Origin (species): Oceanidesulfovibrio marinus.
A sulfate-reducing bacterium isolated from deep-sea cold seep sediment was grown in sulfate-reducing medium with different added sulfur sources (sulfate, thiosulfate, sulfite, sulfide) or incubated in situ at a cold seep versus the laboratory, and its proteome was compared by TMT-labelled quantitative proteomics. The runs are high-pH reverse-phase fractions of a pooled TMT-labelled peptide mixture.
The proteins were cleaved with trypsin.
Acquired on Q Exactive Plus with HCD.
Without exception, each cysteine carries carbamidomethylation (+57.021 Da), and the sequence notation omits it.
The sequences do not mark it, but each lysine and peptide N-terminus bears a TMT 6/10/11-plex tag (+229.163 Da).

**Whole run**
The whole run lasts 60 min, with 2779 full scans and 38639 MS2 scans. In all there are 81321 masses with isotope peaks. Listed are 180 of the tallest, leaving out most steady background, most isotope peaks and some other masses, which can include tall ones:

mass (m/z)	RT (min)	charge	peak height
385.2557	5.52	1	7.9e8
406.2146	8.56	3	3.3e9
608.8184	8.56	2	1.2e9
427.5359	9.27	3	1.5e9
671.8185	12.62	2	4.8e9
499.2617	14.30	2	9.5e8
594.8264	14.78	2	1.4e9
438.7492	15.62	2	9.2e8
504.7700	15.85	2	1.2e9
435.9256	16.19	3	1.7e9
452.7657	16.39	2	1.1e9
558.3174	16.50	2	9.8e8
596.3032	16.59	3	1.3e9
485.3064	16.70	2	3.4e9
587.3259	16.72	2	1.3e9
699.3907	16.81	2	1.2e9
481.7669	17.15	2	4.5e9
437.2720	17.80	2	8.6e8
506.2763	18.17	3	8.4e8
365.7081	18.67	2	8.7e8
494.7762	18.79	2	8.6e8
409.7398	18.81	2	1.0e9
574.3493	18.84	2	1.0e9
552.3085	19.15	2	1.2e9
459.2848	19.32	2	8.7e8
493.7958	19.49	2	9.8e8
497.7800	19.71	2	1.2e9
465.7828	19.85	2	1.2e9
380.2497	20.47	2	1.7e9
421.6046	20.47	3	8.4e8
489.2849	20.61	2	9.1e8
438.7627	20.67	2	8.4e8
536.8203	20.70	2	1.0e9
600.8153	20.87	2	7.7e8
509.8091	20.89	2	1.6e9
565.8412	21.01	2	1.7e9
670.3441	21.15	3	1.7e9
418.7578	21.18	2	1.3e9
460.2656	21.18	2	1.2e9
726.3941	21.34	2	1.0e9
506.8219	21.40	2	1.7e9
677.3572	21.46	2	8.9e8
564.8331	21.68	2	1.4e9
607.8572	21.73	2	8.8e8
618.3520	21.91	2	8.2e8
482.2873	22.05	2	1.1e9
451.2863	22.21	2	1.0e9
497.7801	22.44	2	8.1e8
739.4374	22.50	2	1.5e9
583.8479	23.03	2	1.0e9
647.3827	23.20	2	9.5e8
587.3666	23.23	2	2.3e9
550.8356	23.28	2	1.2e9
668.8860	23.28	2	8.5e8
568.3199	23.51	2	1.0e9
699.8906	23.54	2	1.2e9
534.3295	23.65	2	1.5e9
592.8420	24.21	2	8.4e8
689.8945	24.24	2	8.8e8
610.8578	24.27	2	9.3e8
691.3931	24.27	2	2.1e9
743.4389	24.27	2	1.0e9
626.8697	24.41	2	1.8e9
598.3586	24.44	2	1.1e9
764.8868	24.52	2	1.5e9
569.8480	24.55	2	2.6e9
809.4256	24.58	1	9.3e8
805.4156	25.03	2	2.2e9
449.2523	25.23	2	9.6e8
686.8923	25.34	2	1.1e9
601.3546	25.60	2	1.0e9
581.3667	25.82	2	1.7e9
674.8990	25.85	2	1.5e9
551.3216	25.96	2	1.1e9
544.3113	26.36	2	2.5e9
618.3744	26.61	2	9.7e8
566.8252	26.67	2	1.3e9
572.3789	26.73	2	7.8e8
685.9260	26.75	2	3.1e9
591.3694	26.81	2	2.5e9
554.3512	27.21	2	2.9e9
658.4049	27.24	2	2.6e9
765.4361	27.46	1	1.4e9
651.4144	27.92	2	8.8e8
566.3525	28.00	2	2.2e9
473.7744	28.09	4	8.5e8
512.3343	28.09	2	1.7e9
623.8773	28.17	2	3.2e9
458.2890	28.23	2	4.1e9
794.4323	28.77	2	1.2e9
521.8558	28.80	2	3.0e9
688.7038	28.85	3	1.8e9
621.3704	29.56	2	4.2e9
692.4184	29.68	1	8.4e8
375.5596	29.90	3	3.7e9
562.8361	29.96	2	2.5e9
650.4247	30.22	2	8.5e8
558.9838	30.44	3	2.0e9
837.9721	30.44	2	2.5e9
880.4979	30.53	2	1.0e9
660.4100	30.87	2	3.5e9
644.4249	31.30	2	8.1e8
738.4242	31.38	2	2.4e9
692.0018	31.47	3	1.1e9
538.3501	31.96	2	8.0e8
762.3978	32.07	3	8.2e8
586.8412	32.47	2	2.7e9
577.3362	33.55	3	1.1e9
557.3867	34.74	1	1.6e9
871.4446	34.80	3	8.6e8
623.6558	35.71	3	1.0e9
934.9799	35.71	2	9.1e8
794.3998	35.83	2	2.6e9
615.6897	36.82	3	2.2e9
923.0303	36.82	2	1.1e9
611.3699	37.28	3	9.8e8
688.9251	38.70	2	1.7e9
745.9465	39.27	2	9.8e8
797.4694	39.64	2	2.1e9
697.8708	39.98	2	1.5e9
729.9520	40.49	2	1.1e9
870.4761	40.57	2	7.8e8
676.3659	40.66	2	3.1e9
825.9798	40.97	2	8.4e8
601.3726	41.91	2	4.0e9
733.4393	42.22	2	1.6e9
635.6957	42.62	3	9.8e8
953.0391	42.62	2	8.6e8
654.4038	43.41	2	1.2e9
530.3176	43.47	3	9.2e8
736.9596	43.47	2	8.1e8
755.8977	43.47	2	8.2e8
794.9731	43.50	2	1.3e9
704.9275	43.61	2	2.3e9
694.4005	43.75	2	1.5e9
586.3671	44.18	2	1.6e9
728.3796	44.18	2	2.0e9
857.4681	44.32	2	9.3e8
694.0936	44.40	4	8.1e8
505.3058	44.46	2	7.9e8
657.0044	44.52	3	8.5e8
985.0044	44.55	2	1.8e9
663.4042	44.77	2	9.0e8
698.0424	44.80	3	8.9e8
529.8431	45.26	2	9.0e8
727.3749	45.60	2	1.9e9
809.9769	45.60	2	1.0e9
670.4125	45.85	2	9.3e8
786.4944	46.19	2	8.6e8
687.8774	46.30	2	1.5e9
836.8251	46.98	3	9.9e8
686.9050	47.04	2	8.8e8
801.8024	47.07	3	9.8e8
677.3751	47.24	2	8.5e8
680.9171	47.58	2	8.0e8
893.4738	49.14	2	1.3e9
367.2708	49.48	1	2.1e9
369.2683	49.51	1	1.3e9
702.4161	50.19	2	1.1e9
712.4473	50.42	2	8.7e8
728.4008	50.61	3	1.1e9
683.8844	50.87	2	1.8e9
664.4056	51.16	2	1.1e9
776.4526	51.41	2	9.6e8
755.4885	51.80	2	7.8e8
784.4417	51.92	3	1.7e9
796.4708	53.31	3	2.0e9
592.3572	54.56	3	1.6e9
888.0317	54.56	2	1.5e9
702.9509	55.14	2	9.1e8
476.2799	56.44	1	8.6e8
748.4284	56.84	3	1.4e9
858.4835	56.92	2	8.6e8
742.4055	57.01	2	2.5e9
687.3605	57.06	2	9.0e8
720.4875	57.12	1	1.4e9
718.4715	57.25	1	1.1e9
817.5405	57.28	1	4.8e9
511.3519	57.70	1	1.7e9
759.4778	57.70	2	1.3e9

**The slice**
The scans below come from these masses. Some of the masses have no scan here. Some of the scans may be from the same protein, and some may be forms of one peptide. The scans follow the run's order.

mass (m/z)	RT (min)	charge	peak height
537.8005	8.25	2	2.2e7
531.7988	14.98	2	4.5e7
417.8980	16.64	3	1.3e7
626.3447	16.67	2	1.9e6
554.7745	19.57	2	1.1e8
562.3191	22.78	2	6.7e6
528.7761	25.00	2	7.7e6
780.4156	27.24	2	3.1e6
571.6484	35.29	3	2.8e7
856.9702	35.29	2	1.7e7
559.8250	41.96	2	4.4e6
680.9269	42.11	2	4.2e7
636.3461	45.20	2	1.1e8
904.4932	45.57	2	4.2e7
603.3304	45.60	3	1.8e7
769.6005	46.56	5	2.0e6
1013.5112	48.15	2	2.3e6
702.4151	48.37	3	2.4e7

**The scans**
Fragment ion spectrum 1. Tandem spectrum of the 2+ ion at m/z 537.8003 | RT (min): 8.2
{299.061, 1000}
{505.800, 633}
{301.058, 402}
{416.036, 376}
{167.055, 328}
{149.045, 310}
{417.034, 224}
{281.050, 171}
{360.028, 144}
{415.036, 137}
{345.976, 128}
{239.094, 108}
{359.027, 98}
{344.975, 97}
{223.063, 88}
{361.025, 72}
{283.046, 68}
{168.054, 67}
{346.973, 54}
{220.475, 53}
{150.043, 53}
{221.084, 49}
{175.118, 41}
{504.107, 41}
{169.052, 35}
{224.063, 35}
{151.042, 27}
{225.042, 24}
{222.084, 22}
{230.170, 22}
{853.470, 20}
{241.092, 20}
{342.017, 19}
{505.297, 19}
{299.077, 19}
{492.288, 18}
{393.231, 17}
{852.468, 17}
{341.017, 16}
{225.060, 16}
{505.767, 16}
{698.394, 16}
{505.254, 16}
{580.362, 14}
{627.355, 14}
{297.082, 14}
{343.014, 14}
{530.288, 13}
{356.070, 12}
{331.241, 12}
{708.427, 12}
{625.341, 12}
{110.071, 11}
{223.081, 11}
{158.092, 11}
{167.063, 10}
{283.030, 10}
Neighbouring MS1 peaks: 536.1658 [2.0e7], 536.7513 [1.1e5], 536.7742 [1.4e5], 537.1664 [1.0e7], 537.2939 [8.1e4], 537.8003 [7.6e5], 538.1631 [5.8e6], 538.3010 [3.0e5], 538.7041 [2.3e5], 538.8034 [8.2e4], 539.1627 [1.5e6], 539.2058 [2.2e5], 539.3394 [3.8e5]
Peptide call: M[Oxidation]AALNPGR 0.45
Fragment annotation:
- y1-NH3, 158.09
- y1, 175.12
- whole tag, 230.17
- p-CH4SO^2, 505.80
- y6, 627.36
- y7, 698.39

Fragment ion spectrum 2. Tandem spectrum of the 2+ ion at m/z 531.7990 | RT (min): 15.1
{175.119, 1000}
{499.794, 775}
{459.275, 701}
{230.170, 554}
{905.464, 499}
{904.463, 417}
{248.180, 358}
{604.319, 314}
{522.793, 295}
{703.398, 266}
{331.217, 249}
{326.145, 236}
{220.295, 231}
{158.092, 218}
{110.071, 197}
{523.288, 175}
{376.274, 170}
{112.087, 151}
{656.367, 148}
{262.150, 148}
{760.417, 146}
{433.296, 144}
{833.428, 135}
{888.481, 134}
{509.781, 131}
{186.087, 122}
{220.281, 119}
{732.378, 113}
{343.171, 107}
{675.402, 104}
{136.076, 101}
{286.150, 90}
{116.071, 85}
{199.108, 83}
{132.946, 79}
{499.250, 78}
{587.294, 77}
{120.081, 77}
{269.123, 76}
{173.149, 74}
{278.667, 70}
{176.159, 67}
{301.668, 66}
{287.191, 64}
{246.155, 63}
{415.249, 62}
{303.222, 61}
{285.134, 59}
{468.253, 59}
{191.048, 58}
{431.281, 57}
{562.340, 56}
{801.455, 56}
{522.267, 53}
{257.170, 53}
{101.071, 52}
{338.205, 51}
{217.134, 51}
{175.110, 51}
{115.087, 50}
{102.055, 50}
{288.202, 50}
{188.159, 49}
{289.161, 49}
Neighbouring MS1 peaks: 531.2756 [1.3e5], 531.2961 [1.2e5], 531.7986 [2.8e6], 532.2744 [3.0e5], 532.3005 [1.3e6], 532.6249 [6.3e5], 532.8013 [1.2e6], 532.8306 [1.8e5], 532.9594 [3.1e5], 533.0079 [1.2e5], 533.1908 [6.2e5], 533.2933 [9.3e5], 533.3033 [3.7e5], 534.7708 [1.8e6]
Peptide call: TQPFGQR 0.95
Fragment annotation:
- imm Q, 101.07
- imm R-NH3, 112.09
- imm F, 120.08
- y1-NH3, 158.09
- y1, 175.12
- whole tag, 230.17
- y2-NH3, 286.15
- a1, 303.22
- b1, 331.22
- y3-NH3, 343.17
- a2, 431.28
- b2, 459.28
- p-H2O^2, 522.79
- p-NH3^2, 523.29
- y5-NH3, 587.29
- y5, 604.32
- a4, 675.40
- b4, 703.40
- y6, 732.38
- b5, 760.42
- b6, 888.48

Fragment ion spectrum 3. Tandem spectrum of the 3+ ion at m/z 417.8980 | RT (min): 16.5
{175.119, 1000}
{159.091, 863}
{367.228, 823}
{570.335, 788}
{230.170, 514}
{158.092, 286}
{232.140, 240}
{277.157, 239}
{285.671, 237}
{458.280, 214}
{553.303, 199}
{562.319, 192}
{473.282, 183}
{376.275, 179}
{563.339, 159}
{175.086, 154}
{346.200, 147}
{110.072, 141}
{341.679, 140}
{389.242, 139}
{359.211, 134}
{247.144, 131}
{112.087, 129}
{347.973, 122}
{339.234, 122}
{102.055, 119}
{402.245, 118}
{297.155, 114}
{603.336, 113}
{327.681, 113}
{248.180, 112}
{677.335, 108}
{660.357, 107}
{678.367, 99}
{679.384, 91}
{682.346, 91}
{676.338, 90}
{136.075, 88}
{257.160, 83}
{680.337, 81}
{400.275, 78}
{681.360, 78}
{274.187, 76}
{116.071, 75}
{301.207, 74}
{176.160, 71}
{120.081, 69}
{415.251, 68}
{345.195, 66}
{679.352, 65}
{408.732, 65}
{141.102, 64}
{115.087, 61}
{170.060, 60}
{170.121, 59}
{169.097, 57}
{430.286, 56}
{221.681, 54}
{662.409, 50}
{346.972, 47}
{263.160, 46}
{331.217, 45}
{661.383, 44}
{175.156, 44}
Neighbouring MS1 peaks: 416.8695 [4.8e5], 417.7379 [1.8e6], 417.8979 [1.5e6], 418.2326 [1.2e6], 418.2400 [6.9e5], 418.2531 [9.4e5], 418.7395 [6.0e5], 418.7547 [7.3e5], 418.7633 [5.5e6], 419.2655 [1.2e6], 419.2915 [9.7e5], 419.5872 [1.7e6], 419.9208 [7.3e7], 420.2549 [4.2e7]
Peptide call: HWEPAQVR 0.99
Fragment annotation:
- imm E, 102.06
- imm H, 110.07
- imm R-NH3, 112.09
- PA-CO internal, 141.10
- y1-NH3, 158.09
- imm W, 159.09
- PA internal, 169.10
- y1, 175.12
- whole tag, 230.17
- y2-NH3, 257.16
- y2, 274.19
- b2^2, 277.16
- y5^2, 285.67
- PAQ internal, 297.16
- a1, 339.23
- b3^2, 341.68
- b1, 367.23
- y3, 402.25
- y4, 473.28
- b2, 553.30
- y5, 570.34
- b3, 682.35

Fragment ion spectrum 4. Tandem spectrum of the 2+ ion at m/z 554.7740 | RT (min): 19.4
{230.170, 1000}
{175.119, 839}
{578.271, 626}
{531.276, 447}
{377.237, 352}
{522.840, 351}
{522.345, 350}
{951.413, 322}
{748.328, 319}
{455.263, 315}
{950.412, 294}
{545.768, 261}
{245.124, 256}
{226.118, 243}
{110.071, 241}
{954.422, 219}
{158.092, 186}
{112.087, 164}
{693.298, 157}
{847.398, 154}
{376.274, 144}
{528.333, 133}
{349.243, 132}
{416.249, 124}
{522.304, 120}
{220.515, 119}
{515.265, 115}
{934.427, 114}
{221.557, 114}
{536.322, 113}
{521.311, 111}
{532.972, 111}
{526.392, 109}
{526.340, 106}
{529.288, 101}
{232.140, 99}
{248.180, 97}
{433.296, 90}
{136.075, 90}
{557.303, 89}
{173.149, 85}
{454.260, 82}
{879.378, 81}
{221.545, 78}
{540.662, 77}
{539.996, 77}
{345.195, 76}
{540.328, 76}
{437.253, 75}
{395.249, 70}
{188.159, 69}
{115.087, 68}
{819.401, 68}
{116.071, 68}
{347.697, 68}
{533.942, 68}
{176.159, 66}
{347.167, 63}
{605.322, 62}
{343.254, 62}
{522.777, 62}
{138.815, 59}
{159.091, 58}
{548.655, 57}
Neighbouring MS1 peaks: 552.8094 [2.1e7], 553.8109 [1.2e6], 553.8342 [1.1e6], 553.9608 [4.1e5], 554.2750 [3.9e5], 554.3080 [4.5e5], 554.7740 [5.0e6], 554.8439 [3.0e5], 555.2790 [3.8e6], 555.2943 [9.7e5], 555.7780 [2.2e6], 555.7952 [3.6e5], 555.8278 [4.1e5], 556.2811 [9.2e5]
Peptide call: WDGCVSR 0.98
Fragment annotation:
- imm R-NH3, 112.09
- y1-NH3, 158.09
- imm W, 159.09
- y1, 175.12
- whole tag, 230.17
- y2-NH3, 245.12
- b1, 416.25
- b2, 531.28
- p-H2O^2, 545.77
- y5, 578.27
- y6, 693.30
- b4, 748.33
- a5, 819.40
- b5, 847.40
- b6, 934.43

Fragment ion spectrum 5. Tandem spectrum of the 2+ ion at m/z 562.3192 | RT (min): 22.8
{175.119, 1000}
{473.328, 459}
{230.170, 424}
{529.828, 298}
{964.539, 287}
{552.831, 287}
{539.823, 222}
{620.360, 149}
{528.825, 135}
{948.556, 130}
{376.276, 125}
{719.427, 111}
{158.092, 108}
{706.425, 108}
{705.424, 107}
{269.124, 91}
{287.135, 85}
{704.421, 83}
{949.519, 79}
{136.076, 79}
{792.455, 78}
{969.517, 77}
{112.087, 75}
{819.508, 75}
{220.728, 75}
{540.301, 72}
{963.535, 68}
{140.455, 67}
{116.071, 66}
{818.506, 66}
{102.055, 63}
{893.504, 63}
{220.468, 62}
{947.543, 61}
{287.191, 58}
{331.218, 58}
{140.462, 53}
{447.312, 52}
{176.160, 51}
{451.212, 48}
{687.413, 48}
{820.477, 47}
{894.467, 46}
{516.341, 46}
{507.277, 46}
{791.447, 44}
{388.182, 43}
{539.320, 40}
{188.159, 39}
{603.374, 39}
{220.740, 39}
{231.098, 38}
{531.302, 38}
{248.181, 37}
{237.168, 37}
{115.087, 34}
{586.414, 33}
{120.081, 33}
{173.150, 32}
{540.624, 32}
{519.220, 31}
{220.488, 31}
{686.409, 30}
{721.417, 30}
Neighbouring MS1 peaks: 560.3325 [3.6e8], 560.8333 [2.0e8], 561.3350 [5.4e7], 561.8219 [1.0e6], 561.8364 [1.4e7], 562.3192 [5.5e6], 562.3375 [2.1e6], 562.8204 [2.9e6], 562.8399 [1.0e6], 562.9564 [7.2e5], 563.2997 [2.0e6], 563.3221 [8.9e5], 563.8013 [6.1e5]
Peptide call: GYGLVTER 0.99
Fragment annotation:
- imm E, 102.06
- imm R-NH3, 112.09
- imm Y, 136.08
- y1-NH3, 158.09
- y1, 175.12
- whole tag, 230.17
- y2-NH3, 287.14
- b1, 287.19
- y3-NH3, 388.18
- b3, 507.28
- b4, 620.36
- b5, 719.43
- b6, 820.48
- b7, 949.52

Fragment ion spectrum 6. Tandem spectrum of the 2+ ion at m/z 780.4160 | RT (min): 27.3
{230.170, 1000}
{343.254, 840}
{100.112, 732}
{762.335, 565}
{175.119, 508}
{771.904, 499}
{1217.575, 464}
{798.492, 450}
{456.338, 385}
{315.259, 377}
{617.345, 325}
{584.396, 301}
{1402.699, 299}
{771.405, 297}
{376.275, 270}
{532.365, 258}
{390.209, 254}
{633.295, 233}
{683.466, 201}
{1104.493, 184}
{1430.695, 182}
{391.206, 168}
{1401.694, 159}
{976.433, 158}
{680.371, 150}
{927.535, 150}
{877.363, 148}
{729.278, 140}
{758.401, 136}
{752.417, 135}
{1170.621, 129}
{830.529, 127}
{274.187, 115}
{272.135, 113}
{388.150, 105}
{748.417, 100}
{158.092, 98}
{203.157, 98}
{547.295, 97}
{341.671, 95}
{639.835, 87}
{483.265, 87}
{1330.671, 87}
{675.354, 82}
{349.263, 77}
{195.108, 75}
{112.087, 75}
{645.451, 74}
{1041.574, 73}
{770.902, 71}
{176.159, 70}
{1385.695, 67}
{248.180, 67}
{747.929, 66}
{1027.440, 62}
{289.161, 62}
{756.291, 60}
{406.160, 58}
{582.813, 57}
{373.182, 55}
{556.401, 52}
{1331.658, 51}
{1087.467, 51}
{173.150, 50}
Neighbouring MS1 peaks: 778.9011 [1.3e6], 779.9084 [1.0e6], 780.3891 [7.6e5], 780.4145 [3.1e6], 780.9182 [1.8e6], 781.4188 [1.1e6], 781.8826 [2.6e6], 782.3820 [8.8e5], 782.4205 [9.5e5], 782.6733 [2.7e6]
Peptide call: ILQVDENETNR 0.99
Fragment annotation:
- imm R-NH3, 112.09
- y1-NH3, 158.09
- y1, 175.12
- whole tag, 230.17
- y2-NH3, 272.14
- y2, 289.16
- a1, 315.26
- b1, 343.25
- y3-NH3, 373.18
- y3, 390.21
- b2, 456.34
- a3, 556.40
- b3, 584.40
- y5, 633.30
- b4, 683.47
- y6, 762.34
- p-H2O^2, 771.41
- p-NH3^2, 771.90
- b5, 798.49
- y7, 877.36
- b6, 927.54
- y8, 976.43
- b7, 1041.57
- y9-NH3, 1087.47
- y9, 1104.49
- b8, 1170.62
- y10, 1217.58

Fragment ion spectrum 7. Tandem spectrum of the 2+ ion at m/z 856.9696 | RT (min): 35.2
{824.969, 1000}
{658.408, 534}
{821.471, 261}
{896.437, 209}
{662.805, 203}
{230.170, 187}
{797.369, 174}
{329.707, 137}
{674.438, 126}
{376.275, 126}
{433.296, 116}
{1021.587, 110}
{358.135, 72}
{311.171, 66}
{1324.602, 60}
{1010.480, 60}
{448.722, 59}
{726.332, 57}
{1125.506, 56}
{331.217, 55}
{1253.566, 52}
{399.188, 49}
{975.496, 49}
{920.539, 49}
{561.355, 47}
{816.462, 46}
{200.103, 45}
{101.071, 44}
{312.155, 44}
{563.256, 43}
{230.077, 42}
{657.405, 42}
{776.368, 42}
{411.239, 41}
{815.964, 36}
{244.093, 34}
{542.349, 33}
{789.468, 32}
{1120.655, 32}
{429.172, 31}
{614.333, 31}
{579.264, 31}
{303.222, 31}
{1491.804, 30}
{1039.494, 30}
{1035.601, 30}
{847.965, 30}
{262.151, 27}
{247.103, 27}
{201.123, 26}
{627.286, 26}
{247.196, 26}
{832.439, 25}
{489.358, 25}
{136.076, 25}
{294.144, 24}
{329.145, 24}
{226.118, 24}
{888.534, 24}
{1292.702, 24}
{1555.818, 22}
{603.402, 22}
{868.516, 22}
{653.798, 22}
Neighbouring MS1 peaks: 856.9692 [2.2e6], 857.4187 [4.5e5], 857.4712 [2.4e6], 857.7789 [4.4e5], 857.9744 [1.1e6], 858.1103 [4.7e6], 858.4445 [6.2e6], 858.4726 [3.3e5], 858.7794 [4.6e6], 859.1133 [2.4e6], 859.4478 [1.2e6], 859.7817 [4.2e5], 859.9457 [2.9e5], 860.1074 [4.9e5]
Peptide call: TM[Oxidation]AEFVDANLK 0.90
Fragment annotation:
- whole tag, 230.17
- a1, 303.22
- b1, 331.22
- y1, 376.28
- y2, 489.36
- y3, 603.40
- b4-CH4SO, 614.33
- y4, 674.44
- y5, 789.47
- p-CH4SO^2, 824.97
- p-H2O^2, 847.97
- y6, 888.53
- b7-CH4SO, 975.50
- y7, 1035.60
- b7, 1039.49

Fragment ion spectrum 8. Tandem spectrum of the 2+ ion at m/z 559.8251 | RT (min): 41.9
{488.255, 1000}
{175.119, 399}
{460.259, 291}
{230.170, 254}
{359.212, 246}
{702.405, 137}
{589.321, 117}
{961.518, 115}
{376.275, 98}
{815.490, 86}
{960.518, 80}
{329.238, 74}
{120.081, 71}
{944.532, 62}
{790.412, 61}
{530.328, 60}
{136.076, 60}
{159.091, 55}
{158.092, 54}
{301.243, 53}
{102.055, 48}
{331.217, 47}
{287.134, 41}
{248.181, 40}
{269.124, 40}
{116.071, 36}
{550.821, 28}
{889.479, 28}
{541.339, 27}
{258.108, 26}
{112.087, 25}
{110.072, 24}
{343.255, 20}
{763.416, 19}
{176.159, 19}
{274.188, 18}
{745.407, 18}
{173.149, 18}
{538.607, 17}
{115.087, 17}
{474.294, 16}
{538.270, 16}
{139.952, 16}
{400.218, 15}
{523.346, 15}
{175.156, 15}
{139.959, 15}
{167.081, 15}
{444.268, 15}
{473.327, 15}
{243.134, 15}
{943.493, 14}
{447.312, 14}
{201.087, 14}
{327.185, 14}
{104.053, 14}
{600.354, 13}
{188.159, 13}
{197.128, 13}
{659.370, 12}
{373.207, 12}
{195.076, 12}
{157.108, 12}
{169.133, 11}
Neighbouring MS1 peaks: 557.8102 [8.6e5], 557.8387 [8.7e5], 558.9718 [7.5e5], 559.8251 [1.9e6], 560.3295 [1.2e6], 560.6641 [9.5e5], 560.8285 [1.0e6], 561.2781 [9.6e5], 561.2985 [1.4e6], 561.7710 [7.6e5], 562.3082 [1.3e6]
Peptide call: VMELLER 0.99
Fragment annotation:
- imm E, 102.06
- imm M, 104.05
- imm R-NH3, 112.09
- y1-H2O, 157.11
- y1-NH3, 158.09
- y1, 175.12
- whole tag, 230.17
- y2-NH3, 287.13
- a1, 301.24
- b1, 329.24
- y3-NH3, 400.22
- y4, 530.33
- p-H2O^2, 550.82
- b3, 589.32
- y5, 659.37
- b4, 702.41
- y6, 790.41
- b5, 815.49
- b6, 944.53

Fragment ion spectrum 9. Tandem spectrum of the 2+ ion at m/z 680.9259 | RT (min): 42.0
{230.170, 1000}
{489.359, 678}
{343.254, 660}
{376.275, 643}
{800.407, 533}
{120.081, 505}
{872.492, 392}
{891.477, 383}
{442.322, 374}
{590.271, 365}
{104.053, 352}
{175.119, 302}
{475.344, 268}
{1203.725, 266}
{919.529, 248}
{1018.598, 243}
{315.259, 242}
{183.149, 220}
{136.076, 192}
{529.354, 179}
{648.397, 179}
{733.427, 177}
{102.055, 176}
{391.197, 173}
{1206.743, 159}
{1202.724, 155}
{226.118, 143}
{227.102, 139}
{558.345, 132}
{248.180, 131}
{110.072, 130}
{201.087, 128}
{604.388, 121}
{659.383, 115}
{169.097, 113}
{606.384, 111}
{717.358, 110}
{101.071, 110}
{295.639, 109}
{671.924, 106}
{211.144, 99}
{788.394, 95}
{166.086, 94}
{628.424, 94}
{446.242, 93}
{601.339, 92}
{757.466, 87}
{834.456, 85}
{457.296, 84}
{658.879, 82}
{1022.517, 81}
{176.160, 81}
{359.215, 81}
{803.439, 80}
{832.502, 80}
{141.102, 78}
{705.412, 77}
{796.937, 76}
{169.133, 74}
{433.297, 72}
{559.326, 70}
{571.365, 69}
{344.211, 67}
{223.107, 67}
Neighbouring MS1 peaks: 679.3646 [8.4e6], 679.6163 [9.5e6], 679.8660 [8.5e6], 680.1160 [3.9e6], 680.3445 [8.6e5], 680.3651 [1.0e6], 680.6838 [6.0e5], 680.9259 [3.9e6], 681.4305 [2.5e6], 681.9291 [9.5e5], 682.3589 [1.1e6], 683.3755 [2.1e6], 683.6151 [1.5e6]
Peptide call: LVSVEDLK 0.99
Fragment annotation:
- imm E, 102.06
- whole tag, 230.17
- a1, 315.26
- b1, 343.25
- y1, 376.28
- b2, 442.32
- y2, 489.36
- b3, 529.35
- y3, 604.39
- b4, 628.42
- p-H2O^2, 671.92
- y4, 733.43
- b5, 757.47
- y5, 832.50
- b6, 872.49
- y6, 919.53
- y7, 1018.60

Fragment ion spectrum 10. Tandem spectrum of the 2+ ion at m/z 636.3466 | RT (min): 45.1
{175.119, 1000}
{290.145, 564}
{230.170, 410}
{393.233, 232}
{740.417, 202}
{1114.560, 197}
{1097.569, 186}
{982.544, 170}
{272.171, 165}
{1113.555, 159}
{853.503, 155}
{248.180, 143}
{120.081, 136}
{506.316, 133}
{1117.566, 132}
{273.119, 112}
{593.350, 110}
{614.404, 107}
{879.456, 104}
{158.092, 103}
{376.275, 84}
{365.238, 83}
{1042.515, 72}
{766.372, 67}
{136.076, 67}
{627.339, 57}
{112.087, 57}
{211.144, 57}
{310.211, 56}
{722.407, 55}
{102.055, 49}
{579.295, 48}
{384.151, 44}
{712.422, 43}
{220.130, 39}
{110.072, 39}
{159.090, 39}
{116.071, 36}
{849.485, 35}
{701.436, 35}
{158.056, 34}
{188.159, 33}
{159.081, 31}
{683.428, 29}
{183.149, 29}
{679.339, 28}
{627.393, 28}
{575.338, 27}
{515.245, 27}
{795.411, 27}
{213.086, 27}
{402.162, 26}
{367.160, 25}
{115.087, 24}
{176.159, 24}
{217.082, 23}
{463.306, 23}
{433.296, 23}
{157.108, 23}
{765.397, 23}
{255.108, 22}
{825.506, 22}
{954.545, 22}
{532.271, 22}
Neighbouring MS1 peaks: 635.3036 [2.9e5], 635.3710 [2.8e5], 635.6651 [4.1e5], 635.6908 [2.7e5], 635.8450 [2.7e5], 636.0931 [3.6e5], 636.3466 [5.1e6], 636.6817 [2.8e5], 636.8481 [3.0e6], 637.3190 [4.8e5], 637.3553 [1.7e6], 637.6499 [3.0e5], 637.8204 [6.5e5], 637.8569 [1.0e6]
Peptide call: YLSFLEDR 0.99
Fragment annotation:
- imm E, 102.06
- imm R-NH3, 112.09
- imm F, 120.08
- imm Y, 136.08
- y1-H2O, 157.11
- y1-NH3, 158.09
- y1, 175.12
- whole tag, 230.17
- y2-NH3, 273.12
- y2, 290.15
- a1, 365.24
- b1, 393.23
- y3-NH3, 402.16
- b2, 506.32
- y4-NH3, 515.25
- y4, 532.27
- b3-H2O, 575.34
- b3, 593.35
- p-H2O^2, 627.34
- y5, 679.34
- a4, 712.42
- b4-H2O, 722.41
- b4, 740.42
- y6, 766.37
- a5, 825.51
- b5, 853.50
- y7, 879.46
- a6, 954.55
- b6, 982.54
- b7, 1097.57

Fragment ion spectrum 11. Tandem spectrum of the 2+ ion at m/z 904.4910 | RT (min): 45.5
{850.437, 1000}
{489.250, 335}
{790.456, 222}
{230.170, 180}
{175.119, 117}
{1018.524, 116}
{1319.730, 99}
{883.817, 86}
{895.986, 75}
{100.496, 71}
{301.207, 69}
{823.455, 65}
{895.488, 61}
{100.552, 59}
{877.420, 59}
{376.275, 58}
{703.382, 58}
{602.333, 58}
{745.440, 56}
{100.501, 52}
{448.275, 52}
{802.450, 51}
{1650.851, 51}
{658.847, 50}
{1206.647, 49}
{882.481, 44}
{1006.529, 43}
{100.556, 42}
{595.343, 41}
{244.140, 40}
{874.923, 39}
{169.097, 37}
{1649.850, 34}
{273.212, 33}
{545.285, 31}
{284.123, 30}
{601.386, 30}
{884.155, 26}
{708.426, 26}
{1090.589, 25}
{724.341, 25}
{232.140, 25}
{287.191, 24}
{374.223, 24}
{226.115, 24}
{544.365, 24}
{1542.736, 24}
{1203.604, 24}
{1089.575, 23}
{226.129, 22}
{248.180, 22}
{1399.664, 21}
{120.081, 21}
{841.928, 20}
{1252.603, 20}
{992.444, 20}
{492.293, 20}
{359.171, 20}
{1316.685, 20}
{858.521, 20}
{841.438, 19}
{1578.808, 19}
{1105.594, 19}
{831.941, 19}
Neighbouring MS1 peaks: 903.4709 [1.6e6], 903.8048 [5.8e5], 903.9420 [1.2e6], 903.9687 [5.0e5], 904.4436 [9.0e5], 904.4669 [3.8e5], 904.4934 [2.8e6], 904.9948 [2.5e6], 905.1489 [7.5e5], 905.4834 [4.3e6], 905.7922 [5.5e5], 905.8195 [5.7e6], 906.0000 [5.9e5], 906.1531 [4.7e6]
Peptide call: GSDITVTDANLFLGR 0.99
Fragment annotation:
- imm F, 120.08
- y1, 175.12
- whole tag, 230.17
- y2, 232.14
- b1, 287.19
- b2, 374.22
- b3, 489.25
- y4, 492.29
- b4, 602.33
- b5, 703.38
- y7, 790.46
- b6, 802.45
- p-H2O^2, 895.49
- p-H2O^2+i, 895.99
- y9, 1006.53
- b8, 1018.52
- y10, 1105.59
- b10, 1203.60
- y11, 1206.65
- b11, 1316.69
- y12, 1319.73

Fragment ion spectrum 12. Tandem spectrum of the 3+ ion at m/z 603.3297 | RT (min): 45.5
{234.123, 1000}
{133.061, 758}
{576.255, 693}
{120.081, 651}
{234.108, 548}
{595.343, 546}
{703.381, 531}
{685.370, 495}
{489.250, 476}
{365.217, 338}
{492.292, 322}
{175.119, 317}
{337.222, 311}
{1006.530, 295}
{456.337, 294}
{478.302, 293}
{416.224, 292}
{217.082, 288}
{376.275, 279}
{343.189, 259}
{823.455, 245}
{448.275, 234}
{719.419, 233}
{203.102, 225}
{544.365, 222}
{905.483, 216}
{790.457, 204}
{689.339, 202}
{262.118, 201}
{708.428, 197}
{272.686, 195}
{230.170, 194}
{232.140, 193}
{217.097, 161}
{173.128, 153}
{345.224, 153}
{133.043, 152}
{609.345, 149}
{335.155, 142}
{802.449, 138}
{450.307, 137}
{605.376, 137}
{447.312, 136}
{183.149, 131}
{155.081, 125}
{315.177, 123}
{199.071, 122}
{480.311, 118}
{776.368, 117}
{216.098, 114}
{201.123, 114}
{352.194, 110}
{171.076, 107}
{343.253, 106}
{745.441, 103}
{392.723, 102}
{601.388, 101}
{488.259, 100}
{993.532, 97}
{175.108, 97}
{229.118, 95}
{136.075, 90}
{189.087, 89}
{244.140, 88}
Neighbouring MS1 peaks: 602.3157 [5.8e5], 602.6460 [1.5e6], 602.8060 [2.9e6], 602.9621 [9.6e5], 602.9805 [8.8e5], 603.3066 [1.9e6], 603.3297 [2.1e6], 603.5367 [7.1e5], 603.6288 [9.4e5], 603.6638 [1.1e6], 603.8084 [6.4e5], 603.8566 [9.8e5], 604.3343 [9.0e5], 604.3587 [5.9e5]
The same neutral mass as scan 11, in a different charge state and at about the same time. Recurring here: scan 11's b3, b5, b6, y1, y2, y4, y7 and y9.
Peptide call: GSDITVTDANLFLGR 0.99
Fragment annotation:
- imm F, 120.08
- y1, 175.12
- whole tag, 230.17
- y2, 232.14
- y3, 345.22
- b3, 489.25
- y4, 492.29
- y5, 605.38
- b5-H2O, 685.37
- b5, 703.38
- y6, 719.42
- y7, 790.46
- b6, 802.45
- y8, 905.48
- y9, 1006.53

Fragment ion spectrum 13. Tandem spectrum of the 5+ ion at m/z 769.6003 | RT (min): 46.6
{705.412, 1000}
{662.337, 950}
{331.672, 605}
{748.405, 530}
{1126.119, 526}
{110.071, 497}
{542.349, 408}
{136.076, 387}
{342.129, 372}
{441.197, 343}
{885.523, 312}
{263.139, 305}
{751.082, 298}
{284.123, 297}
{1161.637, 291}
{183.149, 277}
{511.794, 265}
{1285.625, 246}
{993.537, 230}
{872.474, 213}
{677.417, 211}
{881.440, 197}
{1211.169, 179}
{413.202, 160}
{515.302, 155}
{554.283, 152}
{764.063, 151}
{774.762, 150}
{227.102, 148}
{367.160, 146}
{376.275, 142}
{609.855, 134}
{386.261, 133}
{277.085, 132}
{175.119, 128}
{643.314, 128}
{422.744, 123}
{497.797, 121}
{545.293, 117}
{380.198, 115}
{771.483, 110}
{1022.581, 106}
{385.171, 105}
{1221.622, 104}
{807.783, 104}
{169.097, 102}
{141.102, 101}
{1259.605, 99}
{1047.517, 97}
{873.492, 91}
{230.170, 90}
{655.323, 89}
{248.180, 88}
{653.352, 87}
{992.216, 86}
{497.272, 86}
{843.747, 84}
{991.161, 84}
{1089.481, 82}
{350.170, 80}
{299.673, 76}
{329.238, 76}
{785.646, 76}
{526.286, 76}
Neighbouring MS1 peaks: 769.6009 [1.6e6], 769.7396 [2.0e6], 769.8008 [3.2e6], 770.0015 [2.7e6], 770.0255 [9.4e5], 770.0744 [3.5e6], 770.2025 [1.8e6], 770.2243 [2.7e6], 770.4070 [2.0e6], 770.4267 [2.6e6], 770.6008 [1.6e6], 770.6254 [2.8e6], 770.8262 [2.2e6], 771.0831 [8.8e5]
Peptide call: VVGGYPADTILDIAHQENADIIVM[Oxidation]GTHGHTGIQR 0.60
Fragment annotation:
- imm H, 110.07
- imm Y, 136.08
- y1, 175.12
- whole tag, 230.17
- PAD internal, 284.12
- b1, 329.24
- PADT internal, 385.17
- b4, 542.35
- y12^2, 655.32
- a5, 677.42
- b5, 705.41
- y23^3, 843.75
- y24^3, 881.44
- y27^3, 991.16
Further peaks fit a co-eluting peptide: SELLVNHPVSVASM[Oxidation]FFER [z=3] - b5 771.48, b6 885.52, b7 1022.58, y11 1285.63

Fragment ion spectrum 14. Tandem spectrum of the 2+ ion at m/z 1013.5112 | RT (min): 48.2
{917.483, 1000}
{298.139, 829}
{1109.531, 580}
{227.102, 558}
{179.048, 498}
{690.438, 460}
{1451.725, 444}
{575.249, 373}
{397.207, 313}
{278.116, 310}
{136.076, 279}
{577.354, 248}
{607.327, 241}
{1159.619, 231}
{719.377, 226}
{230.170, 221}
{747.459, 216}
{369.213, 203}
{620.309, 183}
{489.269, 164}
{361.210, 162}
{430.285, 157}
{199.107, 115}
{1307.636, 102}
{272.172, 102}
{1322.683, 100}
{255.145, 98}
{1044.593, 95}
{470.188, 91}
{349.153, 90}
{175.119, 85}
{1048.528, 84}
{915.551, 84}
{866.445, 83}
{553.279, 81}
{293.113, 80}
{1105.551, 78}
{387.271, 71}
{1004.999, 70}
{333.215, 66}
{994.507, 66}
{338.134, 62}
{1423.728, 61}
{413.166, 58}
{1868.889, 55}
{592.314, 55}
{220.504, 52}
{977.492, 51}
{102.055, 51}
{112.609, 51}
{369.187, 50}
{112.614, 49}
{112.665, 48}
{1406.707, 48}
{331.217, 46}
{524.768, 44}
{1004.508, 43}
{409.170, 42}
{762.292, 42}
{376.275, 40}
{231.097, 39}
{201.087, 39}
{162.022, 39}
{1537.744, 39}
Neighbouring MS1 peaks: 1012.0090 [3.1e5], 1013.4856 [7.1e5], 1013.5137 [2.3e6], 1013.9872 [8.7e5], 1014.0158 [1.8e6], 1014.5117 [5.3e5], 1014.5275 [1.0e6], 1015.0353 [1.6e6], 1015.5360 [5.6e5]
Peptide call: MQMVFQDPYASLNPR 0.99
Fragment annotation:
- imm Y, 136.08
- y1, 175.12
- whole tag, 230.17
- y2-NH3, 255.15
- y2, 272.17
- a1, 333.22
- b1, 361.21
- y3-NH3, 369.19
- b2, 489.27
- a3, 592.31
- b3, 620.31
- b4, 719.38
- b5, 866.45
- y8, 917.48
- b6, 994.51
- p-H2O^2, 1004.51
- p-NH3^2, 1005.00
- b7, 1109.53
- y11, 1307.64
- y12, 1406.71
- y13, 1537.74
Further peaks fit a co-eluting peptide: TVFIGPAEDYEPEAVC [z=2] - y1 179.05, y2 278.12, y3 349.15, b2 430.29, y5 575.25, b3 577.35, b4 690.44, b5 747.46, b7 915.55, b8 1044.59, b9 1159.62, b10 1322.68, b11 1451.73

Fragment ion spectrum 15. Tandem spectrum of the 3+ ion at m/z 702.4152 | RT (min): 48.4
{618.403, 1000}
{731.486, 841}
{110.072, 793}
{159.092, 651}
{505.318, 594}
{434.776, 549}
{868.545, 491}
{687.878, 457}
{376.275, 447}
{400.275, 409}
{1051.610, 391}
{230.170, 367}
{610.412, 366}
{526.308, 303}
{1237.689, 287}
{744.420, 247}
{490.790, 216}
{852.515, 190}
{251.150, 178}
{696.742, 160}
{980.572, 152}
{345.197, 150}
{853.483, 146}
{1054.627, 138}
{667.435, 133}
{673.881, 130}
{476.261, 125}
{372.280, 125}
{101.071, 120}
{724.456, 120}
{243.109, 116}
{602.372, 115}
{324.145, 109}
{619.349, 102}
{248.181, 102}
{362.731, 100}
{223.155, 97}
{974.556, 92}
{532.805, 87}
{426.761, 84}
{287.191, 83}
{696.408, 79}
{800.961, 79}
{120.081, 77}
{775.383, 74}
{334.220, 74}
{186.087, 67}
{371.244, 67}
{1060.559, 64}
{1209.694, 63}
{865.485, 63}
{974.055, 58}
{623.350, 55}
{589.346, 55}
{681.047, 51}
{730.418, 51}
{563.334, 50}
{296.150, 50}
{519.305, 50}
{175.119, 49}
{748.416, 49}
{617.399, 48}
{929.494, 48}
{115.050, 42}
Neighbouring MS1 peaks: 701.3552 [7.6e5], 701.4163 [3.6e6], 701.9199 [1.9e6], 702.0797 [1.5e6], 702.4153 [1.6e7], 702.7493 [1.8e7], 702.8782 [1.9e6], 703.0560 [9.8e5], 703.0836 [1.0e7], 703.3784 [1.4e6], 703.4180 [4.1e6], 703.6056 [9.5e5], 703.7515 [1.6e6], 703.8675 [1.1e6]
Peptide call: GLPIGGQQAWHLLEK 0.99
Fragment annotation:
- imm Q, 101.07
- imm H, 110.07
- GG internal, 115.05
- imm W, 159.09
- GQ internal, 186.09
- HL-CO internal, 223.16
- whole tag, 230.17
- GGQ internal, 243.11
- HL internal, 251.15
- b1, 287.19
- WH-CO internal, 296.15
- WH internal, 324.15
- a2, 372.28
- y1, 376.28
- b2, 400.28
- y5^2, 434.78
- y2, 505.32
- y6-NH3^2, 519.31
- y7^2, 563.33
- b4, 610.41
- y3, 618.40
- b5, 667.44
- b11^2, 687.88
- p-H2O^3, 696.41
- p-NH3^3, 696.74
- b6, 724.46
- y4, 731.49
- b12^2, 744.42
- y11^2, 748.42
- b13^2, 800.96
- b7, 852.52
- y13^2, 853.48
- b14^2, 865.49
- y5, 868.55
- b8, 980.57
- b9, 1051.61
- y6, 1054.63
- a10, 1209.69
- b10, 1237.69

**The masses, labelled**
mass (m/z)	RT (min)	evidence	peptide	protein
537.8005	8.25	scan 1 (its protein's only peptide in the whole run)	M[Oxidation]AALNPGR (only a guess)	Uncharacterized protein (A0A6P1ZGZ5), if the peptide is right (rests on one peptide)
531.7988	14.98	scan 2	TQPFGQR	Dehydratase (A0A6P1ZIX0)
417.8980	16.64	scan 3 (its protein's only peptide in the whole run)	HWEPAQVR	FUSC family protein (A0ABX6NFB6) (rests on one peptide)
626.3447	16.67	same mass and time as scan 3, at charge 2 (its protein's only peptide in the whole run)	HWEPAQVR	FUSC family protein (A0ABX6NFB6) (rests on one peptide)
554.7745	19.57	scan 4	WDGCVSR	HEPN domain-containing protein (A0A6P1ZI50)
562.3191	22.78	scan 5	GYGLVTER	Dehydratase (A0A6P1ZIX0)
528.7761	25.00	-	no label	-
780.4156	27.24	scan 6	ILQVDENETNR	Universal stress protein (A0A6P1ZG32)
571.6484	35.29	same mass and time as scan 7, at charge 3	TM[Oxidation]AEFVDANLK	Universal stress protein (A0A6P1ZG32)
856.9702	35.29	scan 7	TM[Oxidation]AEFVDANLK	Universal stress protein (A0A6P1ZG32)
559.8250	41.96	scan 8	VMELLER	ABC transporter ATP-binding protein (A0ABX6NCV2)
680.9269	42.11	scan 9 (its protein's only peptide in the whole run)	LVSVEDLK	GAF domain-containing protein (A0ABX6NK19) (rests on one peptide)
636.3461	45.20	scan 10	YLSFLEDR	Hydantoinase/oxoprolinase family protein (A0ABX6NHG3)
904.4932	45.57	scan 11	GSDITVTDANLFLGR	Hydantoinase/oxoprolinase family protein (A0ABX6NHG3)
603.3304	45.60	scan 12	GSDITVTDANLFLGR	Hydantoinase/oxoprolinase family protein (A0ABX6NHG3)
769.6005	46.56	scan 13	VVGGYPADTILDIAHQENADIIVM[Oxidation]GTHGHTGIQR (uncertain)	Universal stress protein (A0A6P1ZG32), if the peptide is right
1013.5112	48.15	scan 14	MQMVFQDPYASLNPR	a variant or close relative of ABC transporter ATP-binding protein (A0ABX6NCV2)
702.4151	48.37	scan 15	GLPIGGQQAWHLLEK	HEPN domain-containing protein (A0A6P1ZI50)

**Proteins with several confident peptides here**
- Scans 2 and 5: 2 peptides of Dehydratase (DQK91_08020, A0A6P1ZIX0). These scans cover residues 50-56 and 116-123 of its 148 residues.
- Scans 4 and 15: 2 peptides of HEPN domain-containing protein (DQK91_14955, A0A6P1ZI50). These scans cover residues 35-41 and 64-78 of its 132 residues.
- Scans 6 and 7: 2 peptides of Universal stress protein (DQK91_14310, A0A6P1ZG32). These scans cover residues 49-59 and 71-81 of its 149 residues. Scan 13 may belong here too.
- Scans 8 and 14: 2 peptides of ABC transporter ATP-binding protein (E8L03_05595, A0ABX6NCV2) or of its close relatives.
- Scans 10, 11 and 12: 2 peptides of Hydantoinase/oxoprolinase family protein (E8L03_14585, A0ABX6NHG3). These scans cover residues 209-216 and 346-360 of its 663 residues.